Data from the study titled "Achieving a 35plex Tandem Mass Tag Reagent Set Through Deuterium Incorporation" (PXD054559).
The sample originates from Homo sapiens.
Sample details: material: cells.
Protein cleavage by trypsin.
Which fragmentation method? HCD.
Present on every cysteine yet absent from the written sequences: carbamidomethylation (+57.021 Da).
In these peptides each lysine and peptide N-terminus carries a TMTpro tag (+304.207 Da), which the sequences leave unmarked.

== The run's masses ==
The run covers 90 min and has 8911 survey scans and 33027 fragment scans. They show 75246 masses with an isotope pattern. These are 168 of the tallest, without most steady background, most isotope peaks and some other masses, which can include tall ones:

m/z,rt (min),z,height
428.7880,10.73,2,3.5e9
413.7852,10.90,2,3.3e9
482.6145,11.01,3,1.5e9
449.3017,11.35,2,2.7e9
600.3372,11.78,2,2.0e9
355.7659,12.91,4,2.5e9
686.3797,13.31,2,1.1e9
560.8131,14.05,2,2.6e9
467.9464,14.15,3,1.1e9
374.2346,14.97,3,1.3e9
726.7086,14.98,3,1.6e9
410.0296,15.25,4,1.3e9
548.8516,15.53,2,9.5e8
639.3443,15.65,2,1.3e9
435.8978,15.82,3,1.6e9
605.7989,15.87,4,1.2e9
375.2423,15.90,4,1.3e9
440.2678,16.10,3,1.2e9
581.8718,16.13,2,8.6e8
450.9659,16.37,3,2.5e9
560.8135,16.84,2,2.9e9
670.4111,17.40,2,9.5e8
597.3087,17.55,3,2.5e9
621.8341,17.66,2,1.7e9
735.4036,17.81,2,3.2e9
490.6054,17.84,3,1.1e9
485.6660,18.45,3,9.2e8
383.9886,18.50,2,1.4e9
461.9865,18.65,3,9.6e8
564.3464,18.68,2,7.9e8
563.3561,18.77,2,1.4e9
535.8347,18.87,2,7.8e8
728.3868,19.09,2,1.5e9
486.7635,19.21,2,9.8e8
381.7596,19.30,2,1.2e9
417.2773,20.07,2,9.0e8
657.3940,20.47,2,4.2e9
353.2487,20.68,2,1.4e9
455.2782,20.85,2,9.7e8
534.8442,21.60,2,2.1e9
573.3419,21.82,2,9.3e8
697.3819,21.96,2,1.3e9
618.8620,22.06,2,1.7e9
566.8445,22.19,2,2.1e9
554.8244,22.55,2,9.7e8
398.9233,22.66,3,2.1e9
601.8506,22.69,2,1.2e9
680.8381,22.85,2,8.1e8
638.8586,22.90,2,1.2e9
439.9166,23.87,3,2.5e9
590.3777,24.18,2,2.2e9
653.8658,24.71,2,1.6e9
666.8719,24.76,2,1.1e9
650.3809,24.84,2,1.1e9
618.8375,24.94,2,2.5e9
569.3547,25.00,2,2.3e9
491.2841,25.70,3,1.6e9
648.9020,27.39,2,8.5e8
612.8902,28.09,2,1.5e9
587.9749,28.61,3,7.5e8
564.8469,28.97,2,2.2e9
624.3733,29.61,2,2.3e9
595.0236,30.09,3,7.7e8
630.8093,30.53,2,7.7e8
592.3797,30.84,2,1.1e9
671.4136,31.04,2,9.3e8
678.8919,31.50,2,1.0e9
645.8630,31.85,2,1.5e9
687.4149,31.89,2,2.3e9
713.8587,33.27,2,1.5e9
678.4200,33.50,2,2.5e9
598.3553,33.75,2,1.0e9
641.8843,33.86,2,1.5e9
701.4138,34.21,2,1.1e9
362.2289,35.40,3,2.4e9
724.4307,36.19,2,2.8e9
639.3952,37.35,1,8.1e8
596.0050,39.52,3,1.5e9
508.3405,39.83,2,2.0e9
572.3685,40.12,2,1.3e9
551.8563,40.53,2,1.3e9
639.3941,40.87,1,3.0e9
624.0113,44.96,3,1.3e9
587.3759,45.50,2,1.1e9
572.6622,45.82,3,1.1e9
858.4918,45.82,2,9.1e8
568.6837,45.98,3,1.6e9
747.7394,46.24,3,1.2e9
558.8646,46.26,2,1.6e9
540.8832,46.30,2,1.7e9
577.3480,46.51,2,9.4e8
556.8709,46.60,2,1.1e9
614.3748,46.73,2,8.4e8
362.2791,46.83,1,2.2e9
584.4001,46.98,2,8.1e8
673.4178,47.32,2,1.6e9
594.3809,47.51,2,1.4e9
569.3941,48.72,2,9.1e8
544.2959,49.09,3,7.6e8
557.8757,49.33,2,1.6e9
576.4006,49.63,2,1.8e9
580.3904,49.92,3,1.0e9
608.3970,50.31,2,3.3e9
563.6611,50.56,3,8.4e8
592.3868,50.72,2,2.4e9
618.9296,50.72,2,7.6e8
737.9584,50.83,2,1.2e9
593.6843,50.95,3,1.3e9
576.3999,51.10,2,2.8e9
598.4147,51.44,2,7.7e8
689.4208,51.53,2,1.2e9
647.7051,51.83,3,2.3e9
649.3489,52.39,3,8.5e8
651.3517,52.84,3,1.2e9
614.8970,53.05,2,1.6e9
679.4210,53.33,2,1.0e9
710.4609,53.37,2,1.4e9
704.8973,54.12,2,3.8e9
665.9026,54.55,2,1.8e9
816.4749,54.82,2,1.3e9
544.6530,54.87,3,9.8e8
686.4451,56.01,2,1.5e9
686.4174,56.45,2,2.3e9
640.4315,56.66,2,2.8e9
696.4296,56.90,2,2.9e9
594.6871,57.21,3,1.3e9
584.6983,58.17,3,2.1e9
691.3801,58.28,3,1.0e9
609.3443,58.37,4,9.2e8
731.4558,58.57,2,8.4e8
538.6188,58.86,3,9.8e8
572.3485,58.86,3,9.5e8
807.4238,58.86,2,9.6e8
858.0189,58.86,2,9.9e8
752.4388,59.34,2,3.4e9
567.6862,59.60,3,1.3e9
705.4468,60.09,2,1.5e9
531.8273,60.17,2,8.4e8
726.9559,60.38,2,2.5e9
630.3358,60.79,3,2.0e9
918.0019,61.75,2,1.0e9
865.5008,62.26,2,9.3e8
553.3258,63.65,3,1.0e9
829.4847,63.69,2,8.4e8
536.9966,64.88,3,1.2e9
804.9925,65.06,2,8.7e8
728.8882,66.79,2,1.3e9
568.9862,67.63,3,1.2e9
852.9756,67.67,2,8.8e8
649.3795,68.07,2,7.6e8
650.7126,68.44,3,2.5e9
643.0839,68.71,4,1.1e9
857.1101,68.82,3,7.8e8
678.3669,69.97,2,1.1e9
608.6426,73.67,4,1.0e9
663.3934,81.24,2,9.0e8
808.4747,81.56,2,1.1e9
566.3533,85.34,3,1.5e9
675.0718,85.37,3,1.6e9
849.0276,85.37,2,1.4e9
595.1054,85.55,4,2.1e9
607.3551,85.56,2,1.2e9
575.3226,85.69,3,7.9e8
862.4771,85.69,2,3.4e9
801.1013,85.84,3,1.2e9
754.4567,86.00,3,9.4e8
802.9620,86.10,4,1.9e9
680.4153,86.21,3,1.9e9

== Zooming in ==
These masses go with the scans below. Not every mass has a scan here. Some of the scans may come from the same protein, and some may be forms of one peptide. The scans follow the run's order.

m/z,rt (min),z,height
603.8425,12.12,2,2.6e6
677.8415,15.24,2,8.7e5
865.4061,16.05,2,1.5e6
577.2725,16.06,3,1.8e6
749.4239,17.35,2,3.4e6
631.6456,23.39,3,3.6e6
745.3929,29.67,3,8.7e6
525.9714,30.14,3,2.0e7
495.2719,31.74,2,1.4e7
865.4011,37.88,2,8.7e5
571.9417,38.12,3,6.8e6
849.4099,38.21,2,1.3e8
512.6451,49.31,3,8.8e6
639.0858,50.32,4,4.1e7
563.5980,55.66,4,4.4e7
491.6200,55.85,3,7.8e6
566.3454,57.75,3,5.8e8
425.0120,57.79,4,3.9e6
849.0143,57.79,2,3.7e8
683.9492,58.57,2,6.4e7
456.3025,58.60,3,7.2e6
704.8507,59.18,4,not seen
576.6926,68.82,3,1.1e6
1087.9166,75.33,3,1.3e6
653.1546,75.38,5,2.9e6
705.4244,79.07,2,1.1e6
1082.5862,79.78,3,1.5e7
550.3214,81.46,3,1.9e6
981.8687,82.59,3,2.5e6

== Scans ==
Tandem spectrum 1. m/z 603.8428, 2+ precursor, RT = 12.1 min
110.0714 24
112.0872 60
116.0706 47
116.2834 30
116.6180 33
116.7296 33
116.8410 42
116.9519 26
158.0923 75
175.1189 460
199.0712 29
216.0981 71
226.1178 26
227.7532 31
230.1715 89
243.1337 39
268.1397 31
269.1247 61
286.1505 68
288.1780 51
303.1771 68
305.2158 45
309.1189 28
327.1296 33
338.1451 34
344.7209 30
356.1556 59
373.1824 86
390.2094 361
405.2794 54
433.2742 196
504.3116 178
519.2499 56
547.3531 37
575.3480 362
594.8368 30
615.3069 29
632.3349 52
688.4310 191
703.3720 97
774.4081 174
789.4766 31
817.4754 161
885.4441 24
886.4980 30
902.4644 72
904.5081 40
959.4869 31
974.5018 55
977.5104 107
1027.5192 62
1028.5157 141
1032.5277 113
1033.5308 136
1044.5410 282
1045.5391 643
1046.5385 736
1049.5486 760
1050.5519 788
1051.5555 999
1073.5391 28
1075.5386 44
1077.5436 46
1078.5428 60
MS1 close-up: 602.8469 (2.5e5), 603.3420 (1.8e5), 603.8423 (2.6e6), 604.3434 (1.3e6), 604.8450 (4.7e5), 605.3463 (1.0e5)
Peak identities: y1 at 175.12, y2 at 303.18, y3 at 390.21, y4 at 519.25, y5 at 632.33, y6 at 703.37, y7 at 774.41, b1 at 433.27, b2 at 504.31, b3 at 575.35, b4 at 688.43, b5 at 817.48, b6 at 904.51, y1-NH3 at 158.09, y2-NH3 at 286.15, y3-NH3 at 373.18, y5-NH3 at 615.31, b6-H2O at 886.50, a1 at 405.28, a3 at 547.35, a5 at 789.48, precursor-H2O^2 at 594.84, imm R-NH3 at 112.09, intact tag at 305.22
Sequence: QAALESQR - confident
From: Rabenosyn-5 (RBSN, Q9H1K0)

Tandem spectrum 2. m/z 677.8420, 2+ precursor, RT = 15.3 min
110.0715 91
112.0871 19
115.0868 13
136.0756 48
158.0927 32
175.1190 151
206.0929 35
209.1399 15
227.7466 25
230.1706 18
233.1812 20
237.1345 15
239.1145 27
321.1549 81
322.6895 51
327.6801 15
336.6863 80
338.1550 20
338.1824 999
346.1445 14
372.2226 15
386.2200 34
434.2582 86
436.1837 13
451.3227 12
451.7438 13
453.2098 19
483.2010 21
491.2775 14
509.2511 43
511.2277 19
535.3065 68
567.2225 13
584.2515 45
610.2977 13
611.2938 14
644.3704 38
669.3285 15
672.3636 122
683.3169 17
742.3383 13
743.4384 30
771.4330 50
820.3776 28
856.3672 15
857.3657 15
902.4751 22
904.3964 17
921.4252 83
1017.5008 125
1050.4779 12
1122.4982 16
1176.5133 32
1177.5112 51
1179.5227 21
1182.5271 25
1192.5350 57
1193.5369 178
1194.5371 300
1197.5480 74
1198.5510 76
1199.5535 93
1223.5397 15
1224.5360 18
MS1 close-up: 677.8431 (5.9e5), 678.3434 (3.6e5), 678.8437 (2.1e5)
Peak identities: y1 at 175.12, y2 at 338.18, y3 at 453.21, y4 at 584.25, y5 at 683.32, y6 at 820.38, y7 at 921.43, b1 at 434.26, b2 at 535.31, b3 at 672.36, b4 at 771.43, b4^2 at 386.22, b5 at 902.48, b5^2 at 451.74, b6 at 1017.50, b6^2 at 509.25, y1-NH3 at 158.09, y2-NH3 at 321.15, y3-NH3 at 436.18, y4-NH3 at 567.22, y7-NH3 at 904.40, a3 at 644.37, a4 at 743.44, precursor-NH3^2 at 669.33, HV-CO internal at 209.14, HV internal at 237.13, TH internal at 239.11, VMD internal at 346.14, HVMD internal at 483.20, imm H at 110.07, imm R-NH3 at 112.09, imm Y at 136.08
Sequence: ETHVMDYR - confident
From: Proteasome activator complex subunit 2 (PSME2, Q9UL46)

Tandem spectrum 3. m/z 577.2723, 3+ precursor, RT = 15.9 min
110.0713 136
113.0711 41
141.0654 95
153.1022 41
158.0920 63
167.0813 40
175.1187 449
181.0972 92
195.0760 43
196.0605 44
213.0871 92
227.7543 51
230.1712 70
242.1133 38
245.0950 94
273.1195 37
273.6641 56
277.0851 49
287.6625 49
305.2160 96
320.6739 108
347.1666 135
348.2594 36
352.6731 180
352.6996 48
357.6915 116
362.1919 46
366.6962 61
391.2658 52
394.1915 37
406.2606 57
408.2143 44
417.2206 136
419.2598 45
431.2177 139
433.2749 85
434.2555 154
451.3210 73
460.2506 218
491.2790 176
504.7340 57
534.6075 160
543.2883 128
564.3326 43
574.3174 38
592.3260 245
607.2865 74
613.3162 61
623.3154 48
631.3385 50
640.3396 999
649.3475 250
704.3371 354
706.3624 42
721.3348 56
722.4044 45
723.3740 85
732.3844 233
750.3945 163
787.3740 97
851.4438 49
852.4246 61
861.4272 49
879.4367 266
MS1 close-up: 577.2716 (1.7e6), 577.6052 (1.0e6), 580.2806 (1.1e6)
Peak identities: y1 at 175.12, y3 at 347.17, y4 at 460.25, y5 at 607.29, y6 at 704.34, y6^2 at 352.67, b1 at 434.26, b2 at 491.28, b3 at 592.33, b4 at 649.35, b5 at 750.39, b6 at 879.44, y1-NH3 at 158.09, y2-NH3 at 273.12, y5-CH4SO at 543.29, y6-CH4SO at 640.34, y6-CH4SO^2 at 320.67, y7-CH4SO at 787.37, b3-H2O at 574.32, b4-H2O at 631.34, b5-H2O at 732.38, b6-H2O at 861.43, a1 at 406.26, a3 at 564.33, a5 at 722.40, a6 at 851.44, M(ox)P internal at 245.10, EM(ox) internal at 277.09, intact tag at 305.22
Sequence: EGTGTEM(ox)PM(ox)IGDR - confident
From: Peptidyl-prolyl cis-trans isomerase FKBP4 (FKBP4, Q02790)

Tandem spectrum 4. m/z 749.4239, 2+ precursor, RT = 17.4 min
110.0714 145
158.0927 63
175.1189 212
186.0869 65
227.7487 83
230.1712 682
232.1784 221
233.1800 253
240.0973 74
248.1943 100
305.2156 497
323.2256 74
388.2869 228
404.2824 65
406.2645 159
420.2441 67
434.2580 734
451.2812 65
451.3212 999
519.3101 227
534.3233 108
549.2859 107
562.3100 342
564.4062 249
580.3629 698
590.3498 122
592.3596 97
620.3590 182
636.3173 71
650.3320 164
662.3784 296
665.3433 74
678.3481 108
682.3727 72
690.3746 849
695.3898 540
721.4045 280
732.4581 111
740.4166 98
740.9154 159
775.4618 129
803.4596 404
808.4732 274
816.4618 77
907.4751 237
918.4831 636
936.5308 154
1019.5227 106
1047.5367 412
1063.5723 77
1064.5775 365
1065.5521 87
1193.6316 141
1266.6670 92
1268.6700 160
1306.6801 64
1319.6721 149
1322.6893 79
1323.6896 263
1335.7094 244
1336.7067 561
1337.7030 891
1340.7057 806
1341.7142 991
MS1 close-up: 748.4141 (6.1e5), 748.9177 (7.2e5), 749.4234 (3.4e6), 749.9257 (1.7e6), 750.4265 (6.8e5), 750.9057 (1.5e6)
Peak identities: y1 at 451.32, y2 at 580.36, y3 at 695.39, y4 at 808.47, y5 at 936.53, b1 at 434.26, b2 at 562.31, b3 at 690.37, b4 at 803.46, b5 at 918.48, b6 at 1047.54, a1 at 406.26, a2 at 534.32, a3 at 662.38, a4 at 775.46, precursor-H2O^2 at 740.42, precursor-NH3^2 at 740.92, intact tag at 305.22
Sequence: EQQIDEK - probable; alternatively EQQLDEK - unlikely
From: Rabenosyn-5 (RBSN, Q9H1K0) (or a close relative)

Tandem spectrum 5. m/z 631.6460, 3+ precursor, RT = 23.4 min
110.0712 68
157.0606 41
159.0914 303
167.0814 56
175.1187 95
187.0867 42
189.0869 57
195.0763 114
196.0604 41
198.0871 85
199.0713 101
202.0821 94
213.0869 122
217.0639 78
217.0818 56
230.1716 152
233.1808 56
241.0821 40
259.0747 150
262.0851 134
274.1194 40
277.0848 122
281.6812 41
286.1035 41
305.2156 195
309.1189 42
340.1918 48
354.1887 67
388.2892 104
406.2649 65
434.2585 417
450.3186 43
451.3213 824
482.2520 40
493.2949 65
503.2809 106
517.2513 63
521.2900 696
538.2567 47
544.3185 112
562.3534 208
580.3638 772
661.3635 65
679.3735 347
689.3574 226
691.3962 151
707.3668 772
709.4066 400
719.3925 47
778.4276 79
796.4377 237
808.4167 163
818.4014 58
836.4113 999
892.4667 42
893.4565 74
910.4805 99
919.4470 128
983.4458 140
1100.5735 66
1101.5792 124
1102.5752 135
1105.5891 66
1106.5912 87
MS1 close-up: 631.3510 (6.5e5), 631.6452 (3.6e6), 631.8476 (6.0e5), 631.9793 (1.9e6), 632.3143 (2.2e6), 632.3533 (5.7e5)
Peak identities: y1 at 451.32, y2 at 580.36, y3 at 709.41, y4 at 796.44, y5 at 910.48, b1 at 434.26, b2 at 521.29, b3 at 707.37, b4 at 836.41, b5 at 983.45, y2-H2O at 562.35, y2-H2O^2 at 281.68, y3-H2O at 691.40, y4-H2O at 778.43, y5-H2O at 892.47, y5-NH3 at 893.46, b2-H2O at 503.28, b3-H2O at 689.36, b4-H2O at 818.40, b5-CH4SO at 919.45, a1 at 406.26, a2 at 493.29, a3 at 679.37, a4 at 808.42, SE-CO internal at 189.09, SE-H2O internal at 199.07, NS internal at 202.08, SE internal at 217.08, EM(ox)-H2O internal at 259.07, M(ox)N internal at 262.09, SW internal at 274.12, EM(ox) internal at 277.08, imm W at 159.09, intact tag at 305.22
Sequence: ESWEM(ox)NSEEK - confident
From: Peptidyl-prolyl cis-trans isomerase FKBP4 (FKBP4, Q02790)

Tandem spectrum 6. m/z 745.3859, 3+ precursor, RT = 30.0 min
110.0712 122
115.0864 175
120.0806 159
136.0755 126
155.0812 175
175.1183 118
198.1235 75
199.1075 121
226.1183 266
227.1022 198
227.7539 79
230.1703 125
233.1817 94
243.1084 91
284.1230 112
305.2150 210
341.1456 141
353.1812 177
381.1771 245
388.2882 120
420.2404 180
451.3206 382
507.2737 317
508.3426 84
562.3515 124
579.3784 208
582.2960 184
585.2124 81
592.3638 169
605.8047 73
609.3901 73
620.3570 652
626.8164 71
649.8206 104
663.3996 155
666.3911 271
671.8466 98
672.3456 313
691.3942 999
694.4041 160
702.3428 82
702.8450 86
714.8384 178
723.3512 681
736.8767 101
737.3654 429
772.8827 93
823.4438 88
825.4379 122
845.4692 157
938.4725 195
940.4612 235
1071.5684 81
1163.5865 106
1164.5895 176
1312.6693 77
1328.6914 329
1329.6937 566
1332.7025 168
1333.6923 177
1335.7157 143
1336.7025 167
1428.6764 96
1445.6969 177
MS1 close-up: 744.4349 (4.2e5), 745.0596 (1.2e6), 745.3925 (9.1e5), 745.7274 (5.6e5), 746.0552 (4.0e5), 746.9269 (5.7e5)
Peak identities: y1 at 451.32, y2 at 579.38, y3 at 694.40, y4 at 823.44, y5 at 938.47, y7 at 1163.59, y7^2 at 582.30, b1 at 420.24, b2 at 507.27, b3 at 620.36, b4 at 691.39, b6 at 845.47, b8 at 1071.57, y2-NH3 at 562.35, a3 at 592.36, a4 at 663.40, APG internal at 226.12, GPE internal at 284.12, PQD internal at 341.15, PGPE internal at 381.18, PQDED internal at 585.21, intact tag at 305.22
Sequence: DSLAPGPEPQDEDQK - confident
From: Rho guanine nucleotide exchange factor 10 (ARHGEF10, O15013)

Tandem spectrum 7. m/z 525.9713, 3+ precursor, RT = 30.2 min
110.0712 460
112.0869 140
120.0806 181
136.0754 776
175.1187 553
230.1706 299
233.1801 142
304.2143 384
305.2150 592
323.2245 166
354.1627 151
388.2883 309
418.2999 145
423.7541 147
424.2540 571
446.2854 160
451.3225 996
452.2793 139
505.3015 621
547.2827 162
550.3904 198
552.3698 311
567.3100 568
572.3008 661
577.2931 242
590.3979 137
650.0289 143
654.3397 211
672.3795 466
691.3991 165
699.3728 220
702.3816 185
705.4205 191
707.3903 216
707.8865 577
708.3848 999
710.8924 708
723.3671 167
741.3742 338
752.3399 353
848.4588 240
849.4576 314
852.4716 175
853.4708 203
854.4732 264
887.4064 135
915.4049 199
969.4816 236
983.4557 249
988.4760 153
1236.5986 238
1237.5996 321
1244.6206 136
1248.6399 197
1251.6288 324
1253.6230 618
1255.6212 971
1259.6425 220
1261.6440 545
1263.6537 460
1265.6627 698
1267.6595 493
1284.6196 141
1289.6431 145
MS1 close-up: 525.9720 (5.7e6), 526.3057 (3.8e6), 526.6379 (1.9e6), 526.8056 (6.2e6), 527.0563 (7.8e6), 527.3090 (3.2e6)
Peak identities: y1 at 451.32, y2^2 at 304.21, y6^2 at 505.30, b1 at 452.28, b2 at 567.31, b3 at 654.34, b4 at 741.37, b5 at 854.47, b6 at 969.48, y2-NH3 at 590.40, y3-NH3 at 705.42, b4-H2O at 723.37, imm R-NH3 at 112.09, imm F at 120.08, intact tag at 305.22
Sequence: FDSSLDRK - confident
From: Peptidyl-prolyl cis-trans isomerase FKBP4 (FKBP4, Q02790)

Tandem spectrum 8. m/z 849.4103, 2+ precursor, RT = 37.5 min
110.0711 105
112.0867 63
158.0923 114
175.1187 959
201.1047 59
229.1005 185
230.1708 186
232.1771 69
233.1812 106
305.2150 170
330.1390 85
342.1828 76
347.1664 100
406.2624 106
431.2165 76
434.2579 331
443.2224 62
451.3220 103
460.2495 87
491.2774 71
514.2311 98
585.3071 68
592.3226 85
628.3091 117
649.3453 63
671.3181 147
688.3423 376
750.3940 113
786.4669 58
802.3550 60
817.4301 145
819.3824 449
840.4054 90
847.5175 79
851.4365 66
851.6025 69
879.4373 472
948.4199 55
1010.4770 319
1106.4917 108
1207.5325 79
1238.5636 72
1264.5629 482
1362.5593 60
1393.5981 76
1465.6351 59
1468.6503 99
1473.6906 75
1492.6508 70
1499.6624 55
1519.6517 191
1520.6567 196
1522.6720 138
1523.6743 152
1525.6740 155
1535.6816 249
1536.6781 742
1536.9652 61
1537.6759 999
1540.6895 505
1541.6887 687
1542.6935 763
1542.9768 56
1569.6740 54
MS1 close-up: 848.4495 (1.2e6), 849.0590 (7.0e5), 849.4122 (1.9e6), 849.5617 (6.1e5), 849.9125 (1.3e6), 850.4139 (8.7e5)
Relative to scan 3, this peptide measures about 31.99 Da lighter. Recurring here: scan 3's b2, b3, b4, b5, b6, y1, y3 and y4.
Peak identities: y1 at 175.12, y3 at 347.17, y4 at 460.25, y6 at 688.34, y7 at 819.38, y8 at 948.42, y10 at 1106.49, y11 at 1207.53, y12 at 1264.56, b1 at 434.26, b2 at 491.28, b3 at 592.32, b4 at 649.35, b5 at 750.39, b6 at 879.44, b7 at 1010.48, b9 at 1238.56, y1-NH3 at 158.09, y3-NH3 at 330.14, y4-NH3 at 443.22, y6-NH3 at 671.32, y7-NH3 at 802.36, a1 at 406.26, a6 at 851.44, precursor-H2O^2 at 840.41, MP-CO internal at 201.10, MP internal at 229.10, PMI internal at 342.18, PMIGD internal at 514.23, imm R-NH3 at 112.09, intact tag at 305.22
Sequence: EGTGTEMPMIGDR - confident
From: Peptidyl-prolyl cis-trans isomerase FKBP4 (FKBP4, Q02790)

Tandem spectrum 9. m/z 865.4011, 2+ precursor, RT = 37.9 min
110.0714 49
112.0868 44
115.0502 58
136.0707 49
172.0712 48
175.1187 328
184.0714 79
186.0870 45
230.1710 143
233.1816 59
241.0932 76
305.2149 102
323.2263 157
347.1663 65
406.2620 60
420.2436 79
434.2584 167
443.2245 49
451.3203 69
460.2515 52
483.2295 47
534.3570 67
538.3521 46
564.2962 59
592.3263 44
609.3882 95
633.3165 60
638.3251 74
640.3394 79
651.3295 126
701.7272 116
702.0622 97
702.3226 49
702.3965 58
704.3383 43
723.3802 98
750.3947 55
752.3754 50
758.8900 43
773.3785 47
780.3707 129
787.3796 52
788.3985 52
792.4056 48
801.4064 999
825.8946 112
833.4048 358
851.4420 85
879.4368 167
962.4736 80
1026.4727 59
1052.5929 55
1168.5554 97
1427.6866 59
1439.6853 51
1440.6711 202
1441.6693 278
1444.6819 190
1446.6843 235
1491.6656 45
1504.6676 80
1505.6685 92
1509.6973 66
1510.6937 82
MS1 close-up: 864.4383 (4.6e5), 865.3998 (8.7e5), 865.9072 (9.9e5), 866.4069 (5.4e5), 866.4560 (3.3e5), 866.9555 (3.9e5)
Same neutral mass as scan 3, in a different charge state, but 22 min later. Recurring here: scan 3's b1, b3, b5, b6, y1, y3, y4 and y6.
Peak identities: y1 at 175.12, y3 at 347.17, y4 at 460.25, y6 at 704.34, b1 at 434.26, b3 at 592.33, b5 at 750.39, b6 at 879.44, b7 at 1026.47, b11 at 1440.67, y4-NH3 at 443.22, y6-CH4SO at 640.34, y7-CH4SO at 787.38, b7-CH4SO at 962.47, a1 at 406.26, a6 at 851.44, precursor-CH4SO^2 at 833.40, imm R-NH3 at 112.09, intact tag at 305.21, b11 iso1 at 1441.67
Sequence: EGTGTEM(ox)PM(ox)IGDR - probable
From: Peptidyl-prolyl cis-trans isomerase FKBP4 (FKBP4, Q02790)

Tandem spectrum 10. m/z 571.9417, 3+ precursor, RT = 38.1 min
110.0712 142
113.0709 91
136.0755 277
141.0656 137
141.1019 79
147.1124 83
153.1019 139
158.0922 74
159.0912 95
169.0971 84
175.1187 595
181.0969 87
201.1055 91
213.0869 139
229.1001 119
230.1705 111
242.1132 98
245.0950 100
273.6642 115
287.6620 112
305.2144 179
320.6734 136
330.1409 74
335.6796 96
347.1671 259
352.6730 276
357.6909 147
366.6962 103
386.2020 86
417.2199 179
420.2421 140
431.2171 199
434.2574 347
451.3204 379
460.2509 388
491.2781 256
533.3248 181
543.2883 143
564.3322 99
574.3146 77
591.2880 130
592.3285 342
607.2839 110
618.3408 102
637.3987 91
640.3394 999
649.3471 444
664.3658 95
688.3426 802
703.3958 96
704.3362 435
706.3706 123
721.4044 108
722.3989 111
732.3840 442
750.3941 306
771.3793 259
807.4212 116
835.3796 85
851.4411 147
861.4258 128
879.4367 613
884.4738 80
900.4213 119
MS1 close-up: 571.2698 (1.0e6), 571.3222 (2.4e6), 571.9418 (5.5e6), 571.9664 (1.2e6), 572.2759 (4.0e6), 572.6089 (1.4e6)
Relative to scan 9, the neutral mass is about 15.98 Da lighter. Recurring here: scan 9's b1, b3, b5, b6, y1, y3, y4 and y6.
Peak identities: y1 at 175.12, y3 at 347.17, y4 at 460.25, y5 at 607.28, y6 at 704.34, y6^2 at 352.67, y7 at 835.38, b1 at 434.26, b2 at 491.28, b3 at 592.33, b4 at 649.35, b5 at 750.39, b6 at 879.44, y1-NH3 at 158.09, y3-NH3 at 330.14, y5-CH4SO at 543.29, y6-CH4SO at 640.34, y6-CH4SO^2 at 320.67, y7-CH4SO at 771.38, y8-CH4SO at 900.42, b3-H2O at 574.31, b5-H2O at 732.38, b6-H2O at 861.43, a3 at 564.33, a5 at 722.40, a6 at 851.44, MP-CO internal at 201.11, MP internal at 229.10, PM(ox) internal at 245.10, intact tag at 305.21
Sequence: EGTGTEMPM(ox)IGDR - probable; alternatively EGTGTEM(ox)PMIGDR - unlikely
From: Peptidyl-prolyl cis-trans isomerase FKBP4 (FKBP4, Q02790)

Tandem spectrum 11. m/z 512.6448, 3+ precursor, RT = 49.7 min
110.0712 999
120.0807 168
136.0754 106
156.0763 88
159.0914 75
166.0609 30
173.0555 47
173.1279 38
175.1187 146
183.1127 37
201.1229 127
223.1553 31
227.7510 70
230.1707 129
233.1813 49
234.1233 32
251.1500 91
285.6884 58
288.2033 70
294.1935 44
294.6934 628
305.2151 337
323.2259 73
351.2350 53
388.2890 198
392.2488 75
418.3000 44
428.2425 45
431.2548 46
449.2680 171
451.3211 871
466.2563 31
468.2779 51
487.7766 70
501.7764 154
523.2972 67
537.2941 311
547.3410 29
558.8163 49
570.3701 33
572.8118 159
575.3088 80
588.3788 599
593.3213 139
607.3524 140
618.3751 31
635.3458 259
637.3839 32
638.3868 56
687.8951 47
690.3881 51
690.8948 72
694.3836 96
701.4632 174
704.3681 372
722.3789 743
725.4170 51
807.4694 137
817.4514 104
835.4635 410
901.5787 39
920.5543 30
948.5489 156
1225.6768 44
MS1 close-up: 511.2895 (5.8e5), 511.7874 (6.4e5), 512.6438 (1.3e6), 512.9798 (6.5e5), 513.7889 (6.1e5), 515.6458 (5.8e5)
Peak identities: y1 at 451.32, y2 at 588.38, y2^2 at 294.69, y3 at 701.46, y3^2 at 351.24, y5 at 901.58, b1 at 392.25, b2 at 449.27, b3 at 635.35, b4 at 722.38, b5 at 835.46, b6 at 948.55, y2-H2O at 570.37, b2-H2O at 431.25, b4-H2O at 704.37, b5-H2O at 817.45, a3 at 607.35, a4 at 694.38, a5 at 807.47, a6 at 920.55, SL-CO internal at 173.13, SL-H2O internal at 183.11, SL internal at 201.12, LH-CO internal at 223.16, LH internal at 251.15, imm H at 110.07, imm W at 159.09, intact tag at 305.22
Sequence: SGWSLLHK - confident
From: Rabankyrin-5 (ANKFY1, Q9P2R3)

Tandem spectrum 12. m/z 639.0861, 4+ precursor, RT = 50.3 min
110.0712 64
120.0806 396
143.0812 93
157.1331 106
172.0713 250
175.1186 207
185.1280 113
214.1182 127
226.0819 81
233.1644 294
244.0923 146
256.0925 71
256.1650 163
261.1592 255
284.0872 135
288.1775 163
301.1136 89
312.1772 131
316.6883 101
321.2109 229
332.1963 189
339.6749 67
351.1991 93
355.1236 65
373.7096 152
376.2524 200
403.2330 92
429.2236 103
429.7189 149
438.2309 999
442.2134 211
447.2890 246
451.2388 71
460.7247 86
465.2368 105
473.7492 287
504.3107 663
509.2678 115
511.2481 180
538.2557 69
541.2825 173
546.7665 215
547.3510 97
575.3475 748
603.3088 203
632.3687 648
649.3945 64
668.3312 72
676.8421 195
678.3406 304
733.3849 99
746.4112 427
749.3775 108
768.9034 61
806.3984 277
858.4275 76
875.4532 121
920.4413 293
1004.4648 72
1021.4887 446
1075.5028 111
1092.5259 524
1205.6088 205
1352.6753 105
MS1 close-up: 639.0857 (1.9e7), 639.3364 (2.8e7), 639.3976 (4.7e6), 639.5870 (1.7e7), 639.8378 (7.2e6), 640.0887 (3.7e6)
Peak identities: y1 at 175.12, y3 at 442.21, y4 at 541.28, y5 at 678.34, y5^2 at 339.67, y6 at 749.38, y7 at 806.40, y8 at 920.44, y8^2 at 460.72, y9 at 1021.49, y9^2 at 511.25, y10 at 1092.53, y10^2 at 546.77, y11 at 1205.61, y11^2 at 603.31, y12 at 1352.68, y12^2 at 676.84, y13^2 at 733.38, y14^2 at 768.90, b1 at 376.25, b2 at 447.29, b3 at 504.31, b4 at 575.35, b5 at 632.37, b6 at 746.41, b7 at 875.45, y9-NH3 at 1004.46, y10-NH3 at 1075.50, y10-NH3^2 at 538.26, y12-NH3^2 at 668.33, b7-NH3 at 858.43, a4 at 547.35, AA internal at 143.08, AL-CO internal at 157.13, GN internal at 172.07, AL internal at 185.13, VN internal at 214.12, NE-H2O internal at 226.08, LF-CO internal at 233.16, NE internal at 244.09, AAL internal at 256.17, LF internal at 261.16, GNE internal at 301.11, ALF internal at 332.20, AALF internal at 403.23, imm H at 110.07, imm F at 120.08
Sequence: AAGAGNEAAALFLATNGAHVNH(ox)R - possible
From: Rabankyrin-5 (ANKFY1, Q9P2R3), if the peptide is right

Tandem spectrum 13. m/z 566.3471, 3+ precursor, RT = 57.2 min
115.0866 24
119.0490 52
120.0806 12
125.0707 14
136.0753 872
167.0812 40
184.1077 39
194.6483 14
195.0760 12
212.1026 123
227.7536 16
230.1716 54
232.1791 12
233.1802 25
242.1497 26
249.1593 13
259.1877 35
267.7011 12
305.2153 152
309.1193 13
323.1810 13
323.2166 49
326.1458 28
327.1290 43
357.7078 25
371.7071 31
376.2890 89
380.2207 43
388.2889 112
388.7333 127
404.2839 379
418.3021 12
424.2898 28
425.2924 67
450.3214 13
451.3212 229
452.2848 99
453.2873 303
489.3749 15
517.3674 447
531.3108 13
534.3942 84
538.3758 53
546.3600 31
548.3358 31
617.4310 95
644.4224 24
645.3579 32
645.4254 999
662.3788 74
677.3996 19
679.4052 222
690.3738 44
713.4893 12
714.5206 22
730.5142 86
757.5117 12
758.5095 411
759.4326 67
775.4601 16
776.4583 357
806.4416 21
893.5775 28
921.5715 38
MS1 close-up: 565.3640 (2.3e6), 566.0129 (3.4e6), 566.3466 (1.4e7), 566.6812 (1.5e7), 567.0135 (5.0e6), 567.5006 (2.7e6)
Peak identities: y1 at 451.32, y3 at 679.41, y4 at 776.46, y4^2 at 388.73, b1 at 404.28, b2 at 517.37, b3 at 645.43, b4 at 758.51, b5 at 921.57, y2-NH3 at 548.34, y3-NH3 at 662.38, y4-NH3 at 759.43, y4-NH3^2 at 380.22, a1 at 376.29, a2 at 489.37, a3 at 617.43, a4 at 730.51, a5 at 893.58, PN-CO internal at 184.11, PN internal at 212.10, LQ internal at 242.15, PNN internal at 326.15, imm Y at 136.08, intact tag at 305.22
Sequence: VLQLYPNNK - confident
From: Peptidyl-prolyl cis-trans isomerase FKBP4 (FKBP4, Q02790)

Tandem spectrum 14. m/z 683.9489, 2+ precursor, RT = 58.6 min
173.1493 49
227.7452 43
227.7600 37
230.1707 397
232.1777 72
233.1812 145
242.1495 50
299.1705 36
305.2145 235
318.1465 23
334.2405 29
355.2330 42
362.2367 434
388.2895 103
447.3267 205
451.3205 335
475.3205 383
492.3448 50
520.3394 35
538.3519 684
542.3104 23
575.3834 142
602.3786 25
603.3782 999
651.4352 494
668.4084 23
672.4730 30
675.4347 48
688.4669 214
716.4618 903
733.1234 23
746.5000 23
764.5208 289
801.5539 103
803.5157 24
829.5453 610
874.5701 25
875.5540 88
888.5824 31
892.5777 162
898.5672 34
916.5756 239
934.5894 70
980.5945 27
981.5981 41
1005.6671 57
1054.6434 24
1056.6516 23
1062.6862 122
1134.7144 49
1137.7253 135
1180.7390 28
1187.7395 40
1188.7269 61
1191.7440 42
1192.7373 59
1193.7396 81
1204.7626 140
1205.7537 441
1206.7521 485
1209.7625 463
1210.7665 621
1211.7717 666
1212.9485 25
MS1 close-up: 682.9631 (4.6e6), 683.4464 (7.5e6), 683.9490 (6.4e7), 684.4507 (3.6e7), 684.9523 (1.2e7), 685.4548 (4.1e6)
Peak identities: y1 at 451.32, y2 at 538.35, y3 at 651.44, y4 at 764.52, y5 at 892.58, y6 at 1005.67, b1 at 362.24, b2 at 475.32, b3 at 603.38, b4 at 716.46, b5 at 829.55, b6 at 916.58, y2-H2O at 520.34, y5-H2O at 874.57, y5-NH3 at 875.55, b6-H2O at 898.57, a1 at 334.24, a2 at 447.33, a3 at 575.38, a4 at 688.47, a5 at 801.55, a6 at 888.58, precursor-NH3^2 at 675.43, LQ internal at 242.15, LQL internal at 355.23, intact tag at 305.21
Sequence: GLQLLSK - confident
From: Cytoplasmic FMR1-interacting protein 2 (CYFIP2, Q96F07)

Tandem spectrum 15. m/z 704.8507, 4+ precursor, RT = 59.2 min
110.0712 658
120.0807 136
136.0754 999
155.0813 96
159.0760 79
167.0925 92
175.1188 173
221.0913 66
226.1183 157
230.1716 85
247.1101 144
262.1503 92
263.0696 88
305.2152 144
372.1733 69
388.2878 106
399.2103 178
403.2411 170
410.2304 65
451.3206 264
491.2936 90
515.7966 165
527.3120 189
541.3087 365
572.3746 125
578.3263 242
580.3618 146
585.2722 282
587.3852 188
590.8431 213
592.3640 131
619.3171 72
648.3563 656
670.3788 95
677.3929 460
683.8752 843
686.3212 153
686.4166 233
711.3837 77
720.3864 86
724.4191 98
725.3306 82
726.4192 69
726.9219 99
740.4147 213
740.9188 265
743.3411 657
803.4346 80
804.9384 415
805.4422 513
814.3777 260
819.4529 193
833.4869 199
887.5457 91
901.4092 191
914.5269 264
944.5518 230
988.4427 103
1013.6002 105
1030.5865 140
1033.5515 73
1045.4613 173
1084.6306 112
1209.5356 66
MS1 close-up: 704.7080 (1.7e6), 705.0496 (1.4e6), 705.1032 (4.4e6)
Peak identities: y1 at 175.12, y2 at 262.15, y3 at 399.21, y5 at 585.27, y6 at 686.32, y7 at 743.34, y7^2 at 372.17, y8 at 814.38, y9 at 901.41, y10 at 988.44, y11 at 1045.46, b1 at 491.29, b2 at 578.33, b3 at 677.39, b6 at 944.55, b7^2 at 541.31, b8^2 at 590.84, b9^2 at 648.36, b10^2 at 683.88, b11^2 at 740.41, b12^2 at 804.94, y7-H2O at 725.33, SA internal at 159.08, YG internal at 221.09, PLGHVD internal at 619.32, imm H at 110.07, imm Y at 136.08, intact tag at 305.22, b11^2 iso1 at 740.92, b12^2 iso1 at 805.44
Sequence: WSVPLGHVDAIEYGSSAGTGEHSR - confident
From: Rho guanine nucleotide exchange factor 10 (ARHGEF10, O15013)

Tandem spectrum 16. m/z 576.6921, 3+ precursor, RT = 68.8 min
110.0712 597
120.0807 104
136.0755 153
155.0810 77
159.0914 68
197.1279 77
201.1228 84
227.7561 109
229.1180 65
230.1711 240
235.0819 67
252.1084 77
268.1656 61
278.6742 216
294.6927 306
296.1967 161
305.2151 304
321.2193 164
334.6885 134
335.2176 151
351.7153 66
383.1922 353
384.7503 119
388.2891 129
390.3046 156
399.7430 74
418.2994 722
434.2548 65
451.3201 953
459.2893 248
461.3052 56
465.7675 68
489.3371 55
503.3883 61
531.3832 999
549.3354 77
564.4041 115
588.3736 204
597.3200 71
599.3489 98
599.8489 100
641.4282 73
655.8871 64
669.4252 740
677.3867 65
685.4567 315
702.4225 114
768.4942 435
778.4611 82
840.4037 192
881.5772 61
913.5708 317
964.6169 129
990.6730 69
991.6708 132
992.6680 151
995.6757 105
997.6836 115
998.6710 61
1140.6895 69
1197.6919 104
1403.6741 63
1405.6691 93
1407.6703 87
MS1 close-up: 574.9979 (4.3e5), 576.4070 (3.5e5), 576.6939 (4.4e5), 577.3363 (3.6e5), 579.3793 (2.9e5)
Peak identities: y1 at 451.32, y2 at 588.37, y2^2 at 294.69, y3 at 702.42, y3^2 at 351.72, y5^2 at 465.77, y8 at 1197.69, y8^2 at 599.35, y9^2 at 655.89, b1 at 418.30, b2 at 531.38, b4 at 685.46, b6 at 913.57, b8 at 1140.69, y4-NH3^2 at 399.74, a1 at 390.30, a2 at 503.39, PG internal at 155.08, LD-CO internal at 201.12, LD internal at 229.12, NH internal at 252.11, LPG internal at 268.17, PGLD internal at 383.19, imm H at 110.07, intact tag at 305.22, y8^2 iso1 at 599.85
Sequence: LLPGLDLNHK - confident
From: Neprilysin (MME, P08473)

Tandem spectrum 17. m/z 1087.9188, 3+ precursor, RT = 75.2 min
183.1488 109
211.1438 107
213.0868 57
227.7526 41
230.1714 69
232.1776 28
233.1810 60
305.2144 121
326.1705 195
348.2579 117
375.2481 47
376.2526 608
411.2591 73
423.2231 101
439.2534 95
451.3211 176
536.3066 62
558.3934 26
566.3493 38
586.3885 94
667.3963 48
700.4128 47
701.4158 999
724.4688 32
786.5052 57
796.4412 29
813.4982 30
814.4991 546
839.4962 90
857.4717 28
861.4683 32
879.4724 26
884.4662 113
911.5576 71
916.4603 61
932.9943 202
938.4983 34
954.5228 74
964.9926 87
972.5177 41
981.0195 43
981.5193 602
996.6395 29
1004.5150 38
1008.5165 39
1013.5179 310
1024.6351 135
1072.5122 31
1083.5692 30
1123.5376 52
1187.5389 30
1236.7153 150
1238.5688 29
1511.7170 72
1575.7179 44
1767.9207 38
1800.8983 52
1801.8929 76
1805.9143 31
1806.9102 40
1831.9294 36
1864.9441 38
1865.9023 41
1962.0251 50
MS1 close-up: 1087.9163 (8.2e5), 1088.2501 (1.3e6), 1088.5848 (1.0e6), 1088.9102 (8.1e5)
Peak identities: y1 at 451.32, y2 at 566.35, y3 at 667.40, y4 at 796.44, y6 at 1072.51, y7 at 1187.54, y10 at 1831.93, y10^2 at 916.46, y11^2 at 964.99, y12^2 at 1013.52, b1 at 376.25, b3 at 586.39, b4 at 701.42, b5 at 814.50, b6 at 911.56, b7 at 1024.64, b9 at 1236.72, y5-CH4SO at 879.47, y6-CH4SO at 1008.52, y7-CH4SO at 1123.54, y8-CH4SO at 1238.57, y10-CH4SO at 1767.92, y10-CH4SO^2 at 884.47, y11-CH4SO^2 at 932.99, y12-CH4SO at 1962.03, y12-CH4SO^2 at 981.52, y12-H2O^2 at 1004.52, a1 at 348.26, a3 at 558.39, a5 at 786.51, a7 at 996.64, PL-CO internal at 183.15, PL internal at 211.14, PD internal at 213.09, PLD internal at 326.17, PIPD internal at 423.22, PLDI internal at 439.25, PLDIP internal at 536.31, PPPK internal at 724.47, PPPKD internal at 839.50, PPKDD internal at 857.47, PPPKDD internal at 954.52, intact tag at 305.21
Sequence: APLDIPIPDPPPKDDEM(ox)ETDK - confident
From: Proteasome activator complex subunit 2 (PSME2, Q9UL46)

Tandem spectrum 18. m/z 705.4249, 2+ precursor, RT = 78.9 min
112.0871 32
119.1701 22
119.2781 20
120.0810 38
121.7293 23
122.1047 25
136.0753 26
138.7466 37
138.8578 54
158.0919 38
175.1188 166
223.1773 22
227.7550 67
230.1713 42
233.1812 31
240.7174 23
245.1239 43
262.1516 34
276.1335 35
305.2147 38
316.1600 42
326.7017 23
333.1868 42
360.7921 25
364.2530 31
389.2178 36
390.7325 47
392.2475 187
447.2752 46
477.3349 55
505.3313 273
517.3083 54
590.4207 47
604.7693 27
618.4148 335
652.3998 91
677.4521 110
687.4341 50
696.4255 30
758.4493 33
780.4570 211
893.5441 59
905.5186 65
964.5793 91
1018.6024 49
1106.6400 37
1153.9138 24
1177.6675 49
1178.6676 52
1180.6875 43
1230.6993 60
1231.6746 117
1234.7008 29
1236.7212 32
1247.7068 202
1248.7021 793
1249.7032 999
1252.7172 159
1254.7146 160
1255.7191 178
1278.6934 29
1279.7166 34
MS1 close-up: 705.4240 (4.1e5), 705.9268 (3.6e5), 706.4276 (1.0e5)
Peak identities: y1 at 175.12, y2 at 262.15, y3 at 333.19, y5 at 517.31, y7 at 758.45, y8 at 905.52, y9 at 1018.60, b1 at 392.25, b2 at 505.33, b3 at 652.40, b4 at 780.46, b5 at 893.54, b6 at 964.58, y1-NH3 at 158.09, y2-NH3 at 245.12, y3-NH3 at 316.16, a1 at 364.25, a2 at 477.33, precursor-H2O^2 at 696.43, LFQ internal at 389.22, imm R-NH3 at 112.09, imm F at 120.08, intact tag at 305.21
Sequence: SLFQIALASR - confident
From: Rho guanine nucleotide exchange factor 10 (ARHGEF10, O15013)

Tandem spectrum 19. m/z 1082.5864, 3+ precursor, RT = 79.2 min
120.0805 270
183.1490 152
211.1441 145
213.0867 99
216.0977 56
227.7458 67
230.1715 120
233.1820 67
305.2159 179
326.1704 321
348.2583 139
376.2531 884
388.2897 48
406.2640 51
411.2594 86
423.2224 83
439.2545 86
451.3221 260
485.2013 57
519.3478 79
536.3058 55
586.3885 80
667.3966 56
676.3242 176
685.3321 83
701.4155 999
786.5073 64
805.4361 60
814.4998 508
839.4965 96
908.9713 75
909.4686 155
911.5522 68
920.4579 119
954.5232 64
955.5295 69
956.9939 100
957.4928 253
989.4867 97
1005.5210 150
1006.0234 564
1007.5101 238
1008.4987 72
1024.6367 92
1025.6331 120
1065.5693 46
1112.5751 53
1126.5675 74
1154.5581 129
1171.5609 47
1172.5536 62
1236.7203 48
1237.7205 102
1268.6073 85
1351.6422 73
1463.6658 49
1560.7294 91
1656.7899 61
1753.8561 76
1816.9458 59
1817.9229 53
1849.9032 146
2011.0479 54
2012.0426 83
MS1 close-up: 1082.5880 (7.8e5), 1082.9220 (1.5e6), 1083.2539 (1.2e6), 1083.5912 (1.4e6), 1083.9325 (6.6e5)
Relative to scan 17, this peptide measures about 16.00 Da lighter. Recurring here: that scan's b3, b4, b5, b6, b7, b9, y1 and y3. Moved by the same mass, divided by the ion's charge: scan 17's y11^2 to 956.99, y12^2 to 1005.52.
Peak identities: y1 at 451.32, y3 at 667.40, y11^2 at 956.99, y12^2 at 1005.52, b1 at 376.25, b3 at 586.39, b4 at 701.42, b5 at 814.50, b6 at 911.55, b7 at 1024.64, b9 at 1236.72, y5-H2O at 909.47, a1 at 348.26, a5 at 786.51, PLD internal at 326.17, PIPD internal at 423.22, PLDI internal at 439.25, PLDIP internal at 536.31, PPPKD internal at 839.50, PPPKDD internal at 954.52, intact tag at 305.22, PPPKDD internal iso1 at 955.53
Sequence: APLDIPIPDPPPKDDEMETDK - confident
From: Proteasome activator complex subunit 2 (PSME2, Q9UL46)

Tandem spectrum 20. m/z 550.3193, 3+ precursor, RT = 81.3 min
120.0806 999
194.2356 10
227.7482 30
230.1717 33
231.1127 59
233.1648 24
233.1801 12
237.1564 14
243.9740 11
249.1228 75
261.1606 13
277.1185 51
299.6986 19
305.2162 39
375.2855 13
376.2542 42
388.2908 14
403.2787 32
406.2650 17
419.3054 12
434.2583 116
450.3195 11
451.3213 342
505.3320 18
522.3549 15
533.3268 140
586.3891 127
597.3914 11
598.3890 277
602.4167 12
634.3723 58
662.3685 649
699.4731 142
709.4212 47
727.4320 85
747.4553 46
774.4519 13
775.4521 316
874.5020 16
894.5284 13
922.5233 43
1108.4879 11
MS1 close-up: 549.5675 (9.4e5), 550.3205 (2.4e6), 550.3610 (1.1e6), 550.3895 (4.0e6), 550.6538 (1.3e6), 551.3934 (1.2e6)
Peak identities: y1 at 451.32, y2 at 598.39, y2^2 at 299.70, y3 at 727.43, y4 at 874.50, b1 at 434.26, b2 at 533.33, b3 at 662.37, b4 at 775.45, b5 at 922.52, y3-H2O at 709.42, a1 at 406.27, a2 at 505.33, a3 at 634.37, a4 at 747.46, a5 at 894.53, LF-CO internal at 233.16, FE-CO internal at 249.12, LF internal at 261.16, FE internal at 277.12, imm F at 120.08, intact tag at 305.22
Sequence: EVELFEFK - confident
From: Peptidyl-prolyl cis-trans isomerase FKBP4 (FKBP4, Q02790)

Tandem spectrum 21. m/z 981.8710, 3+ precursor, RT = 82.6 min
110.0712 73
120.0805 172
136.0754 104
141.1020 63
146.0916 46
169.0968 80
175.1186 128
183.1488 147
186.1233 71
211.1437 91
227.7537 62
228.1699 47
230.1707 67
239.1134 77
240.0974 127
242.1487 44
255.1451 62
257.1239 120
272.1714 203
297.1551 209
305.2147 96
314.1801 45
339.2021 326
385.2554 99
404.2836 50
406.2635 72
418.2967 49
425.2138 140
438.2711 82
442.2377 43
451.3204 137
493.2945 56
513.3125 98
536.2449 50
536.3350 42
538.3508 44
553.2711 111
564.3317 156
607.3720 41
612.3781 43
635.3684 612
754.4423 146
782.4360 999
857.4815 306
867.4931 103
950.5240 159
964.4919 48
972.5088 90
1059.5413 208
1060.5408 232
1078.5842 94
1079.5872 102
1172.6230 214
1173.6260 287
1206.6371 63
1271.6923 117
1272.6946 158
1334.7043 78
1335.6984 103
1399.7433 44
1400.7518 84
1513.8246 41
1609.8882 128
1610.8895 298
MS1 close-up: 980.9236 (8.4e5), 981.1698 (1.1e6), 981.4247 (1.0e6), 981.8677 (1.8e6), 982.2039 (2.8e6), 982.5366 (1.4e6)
Peak identities: y1 at 175.12, y2 at 272.17, y3 at 385.26, y4 at 513.31, y5 at 612.38, y8 at 857.48, y9 at 972.51, y10 at 1059.54, y11 at 1172.62, y12 at 1271.69, y13 at 1399.74, y15 at 1609.89, b1 at 406.26, b2 at 493.29, b3 at 564.33, b4 at 635.37, b5 at 782.44, b7 at 950.52, b8 at 1078.58, b9 at 1206.64, b10 at 1334.70, y2-NH3 at 255.15, a3 at 536.34, a4 at 607.37, a5 at 754.44, PA-CO internal at 141.10, PA internal at 169.10, PL-CO internal at 183.15, PL internal at 211.14, LQ internal at 242.15, QQ internal at 257.12, PAQ internal at 297.16, QPL internal at 339.20, PAQQ internal at 425.21, PLQV internal at 438.27, PAQQQ internal at 553.27, imm F at 120.08, intact tag at 305.21, y10 iso1 at 1060.54, b8 iso1 at 1079.59, y11 iso1 at 1173.63, y12 iso1 at 1272.69, b10 iso1 at 1335.70
Sequence: TSAAFPAQQQPLQVLSDGSTVQLPR - confident
From: Isoform 4 of Putative EP400-like protein (EP400P1, Q6ZTU2-5)

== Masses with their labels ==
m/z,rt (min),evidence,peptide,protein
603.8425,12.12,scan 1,QAALESQR,RBSN
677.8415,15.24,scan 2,ETHVMDYR,PSME2
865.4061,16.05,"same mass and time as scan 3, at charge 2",EGTGTEM(ox)PM(ox)IGDR,FKBP4
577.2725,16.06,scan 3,EGTGTEM(ox)PM(ox)IGDR,FKBP4
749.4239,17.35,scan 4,EQQIDEK,RBSN (or a close relative)
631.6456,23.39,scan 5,ESWEM(ox)NSEEK,FKBP4
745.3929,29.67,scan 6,DSLAPGPEPQDEDQK,ARHGEF10
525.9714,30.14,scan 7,FDSSLDRK,FKBP4
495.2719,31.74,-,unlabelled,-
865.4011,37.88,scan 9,EGTGTEM(ox)PM(ox)IGDR,FKBP4
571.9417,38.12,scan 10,EGTGTEMPM(ox)IGDR (site uncertain),FKBP4
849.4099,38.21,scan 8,EGTGTEMPMIGDR,FKBP4
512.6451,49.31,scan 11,SGWSLLHK,ANKFY1
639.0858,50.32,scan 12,AAGAGNEAAALFLATNGAHVNH(ox)R (uncertain),"ANKFY1, if the peptide is right"
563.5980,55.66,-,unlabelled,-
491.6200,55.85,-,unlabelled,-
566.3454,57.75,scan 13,VLQLYPNNK,FKBP4
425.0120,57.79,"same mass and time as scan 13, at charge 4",VLQLYPNNK,FKBP4
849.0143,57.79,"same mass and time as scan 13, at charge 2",VLQLYPNNK,FKBP4
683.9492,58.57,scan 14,GLQLLSK,CYFIP2
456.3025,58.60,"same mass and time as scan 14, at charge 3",GLQLLSK,CYFIP2
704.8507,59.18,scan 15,WSVPLGHVDAIEYGSSAGTGEHSR,ARHGEF10
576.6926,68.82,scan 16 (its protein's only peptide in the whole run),LLPGLDLNHK,MME (rests on one peptide)
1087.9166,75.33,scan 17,APLDIPIPDPPPKDDEM(ox)ETDK,PSME2
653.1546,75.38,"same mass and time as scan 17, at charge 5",APLDIPIPDPPPKDDEM(ox)ETDK,PSME2
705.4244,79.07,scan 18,SLFQIALASR,ARHGEF10
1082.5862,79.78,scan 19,APLDIPIPDPPPKDDEMETDK,PSME2
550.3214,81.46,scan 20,EVELFEFK,FKBP4
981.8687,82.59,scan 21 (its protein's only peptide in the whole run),TSAAFPAQQQPLQVLSDGSTVQLPR,EP400P1 (rests on one peptide)

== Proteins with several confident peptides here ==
- Scans 1 and 4: 2 peptides of Rabenosyn-5 (RBSN, Q9H1K0). These scans cover residues 263-269 and 402-409 of its 784 residues. 1 of the peptides could also come from a close relative.
- Scans 2, 17 and 19: 2 peptides of Proteasome activator complex subunit 2 (PSME2, Q9UL46). These scans cover residues 62-82 and 181-188 of its 239 residues.
- Scans 3, 5, 7, 8, 9, 10, 13 and 20: 5 peptides of Peptidyl-prolyl cis-trans isomerase FKBP4 (FKBP4, Q02790). These scans cover residues 40-52, 67-74, 131-138, 257-266 and 379-387 of its 459 residues.
- Scans 6, 15 and 18: 3 peptides of Rho guanine nucleotide exchange factor 10 (ARHGEF10, O15013). These scans cover residues 479-488, 698-721 and 1231-1245 of its 1369 residues.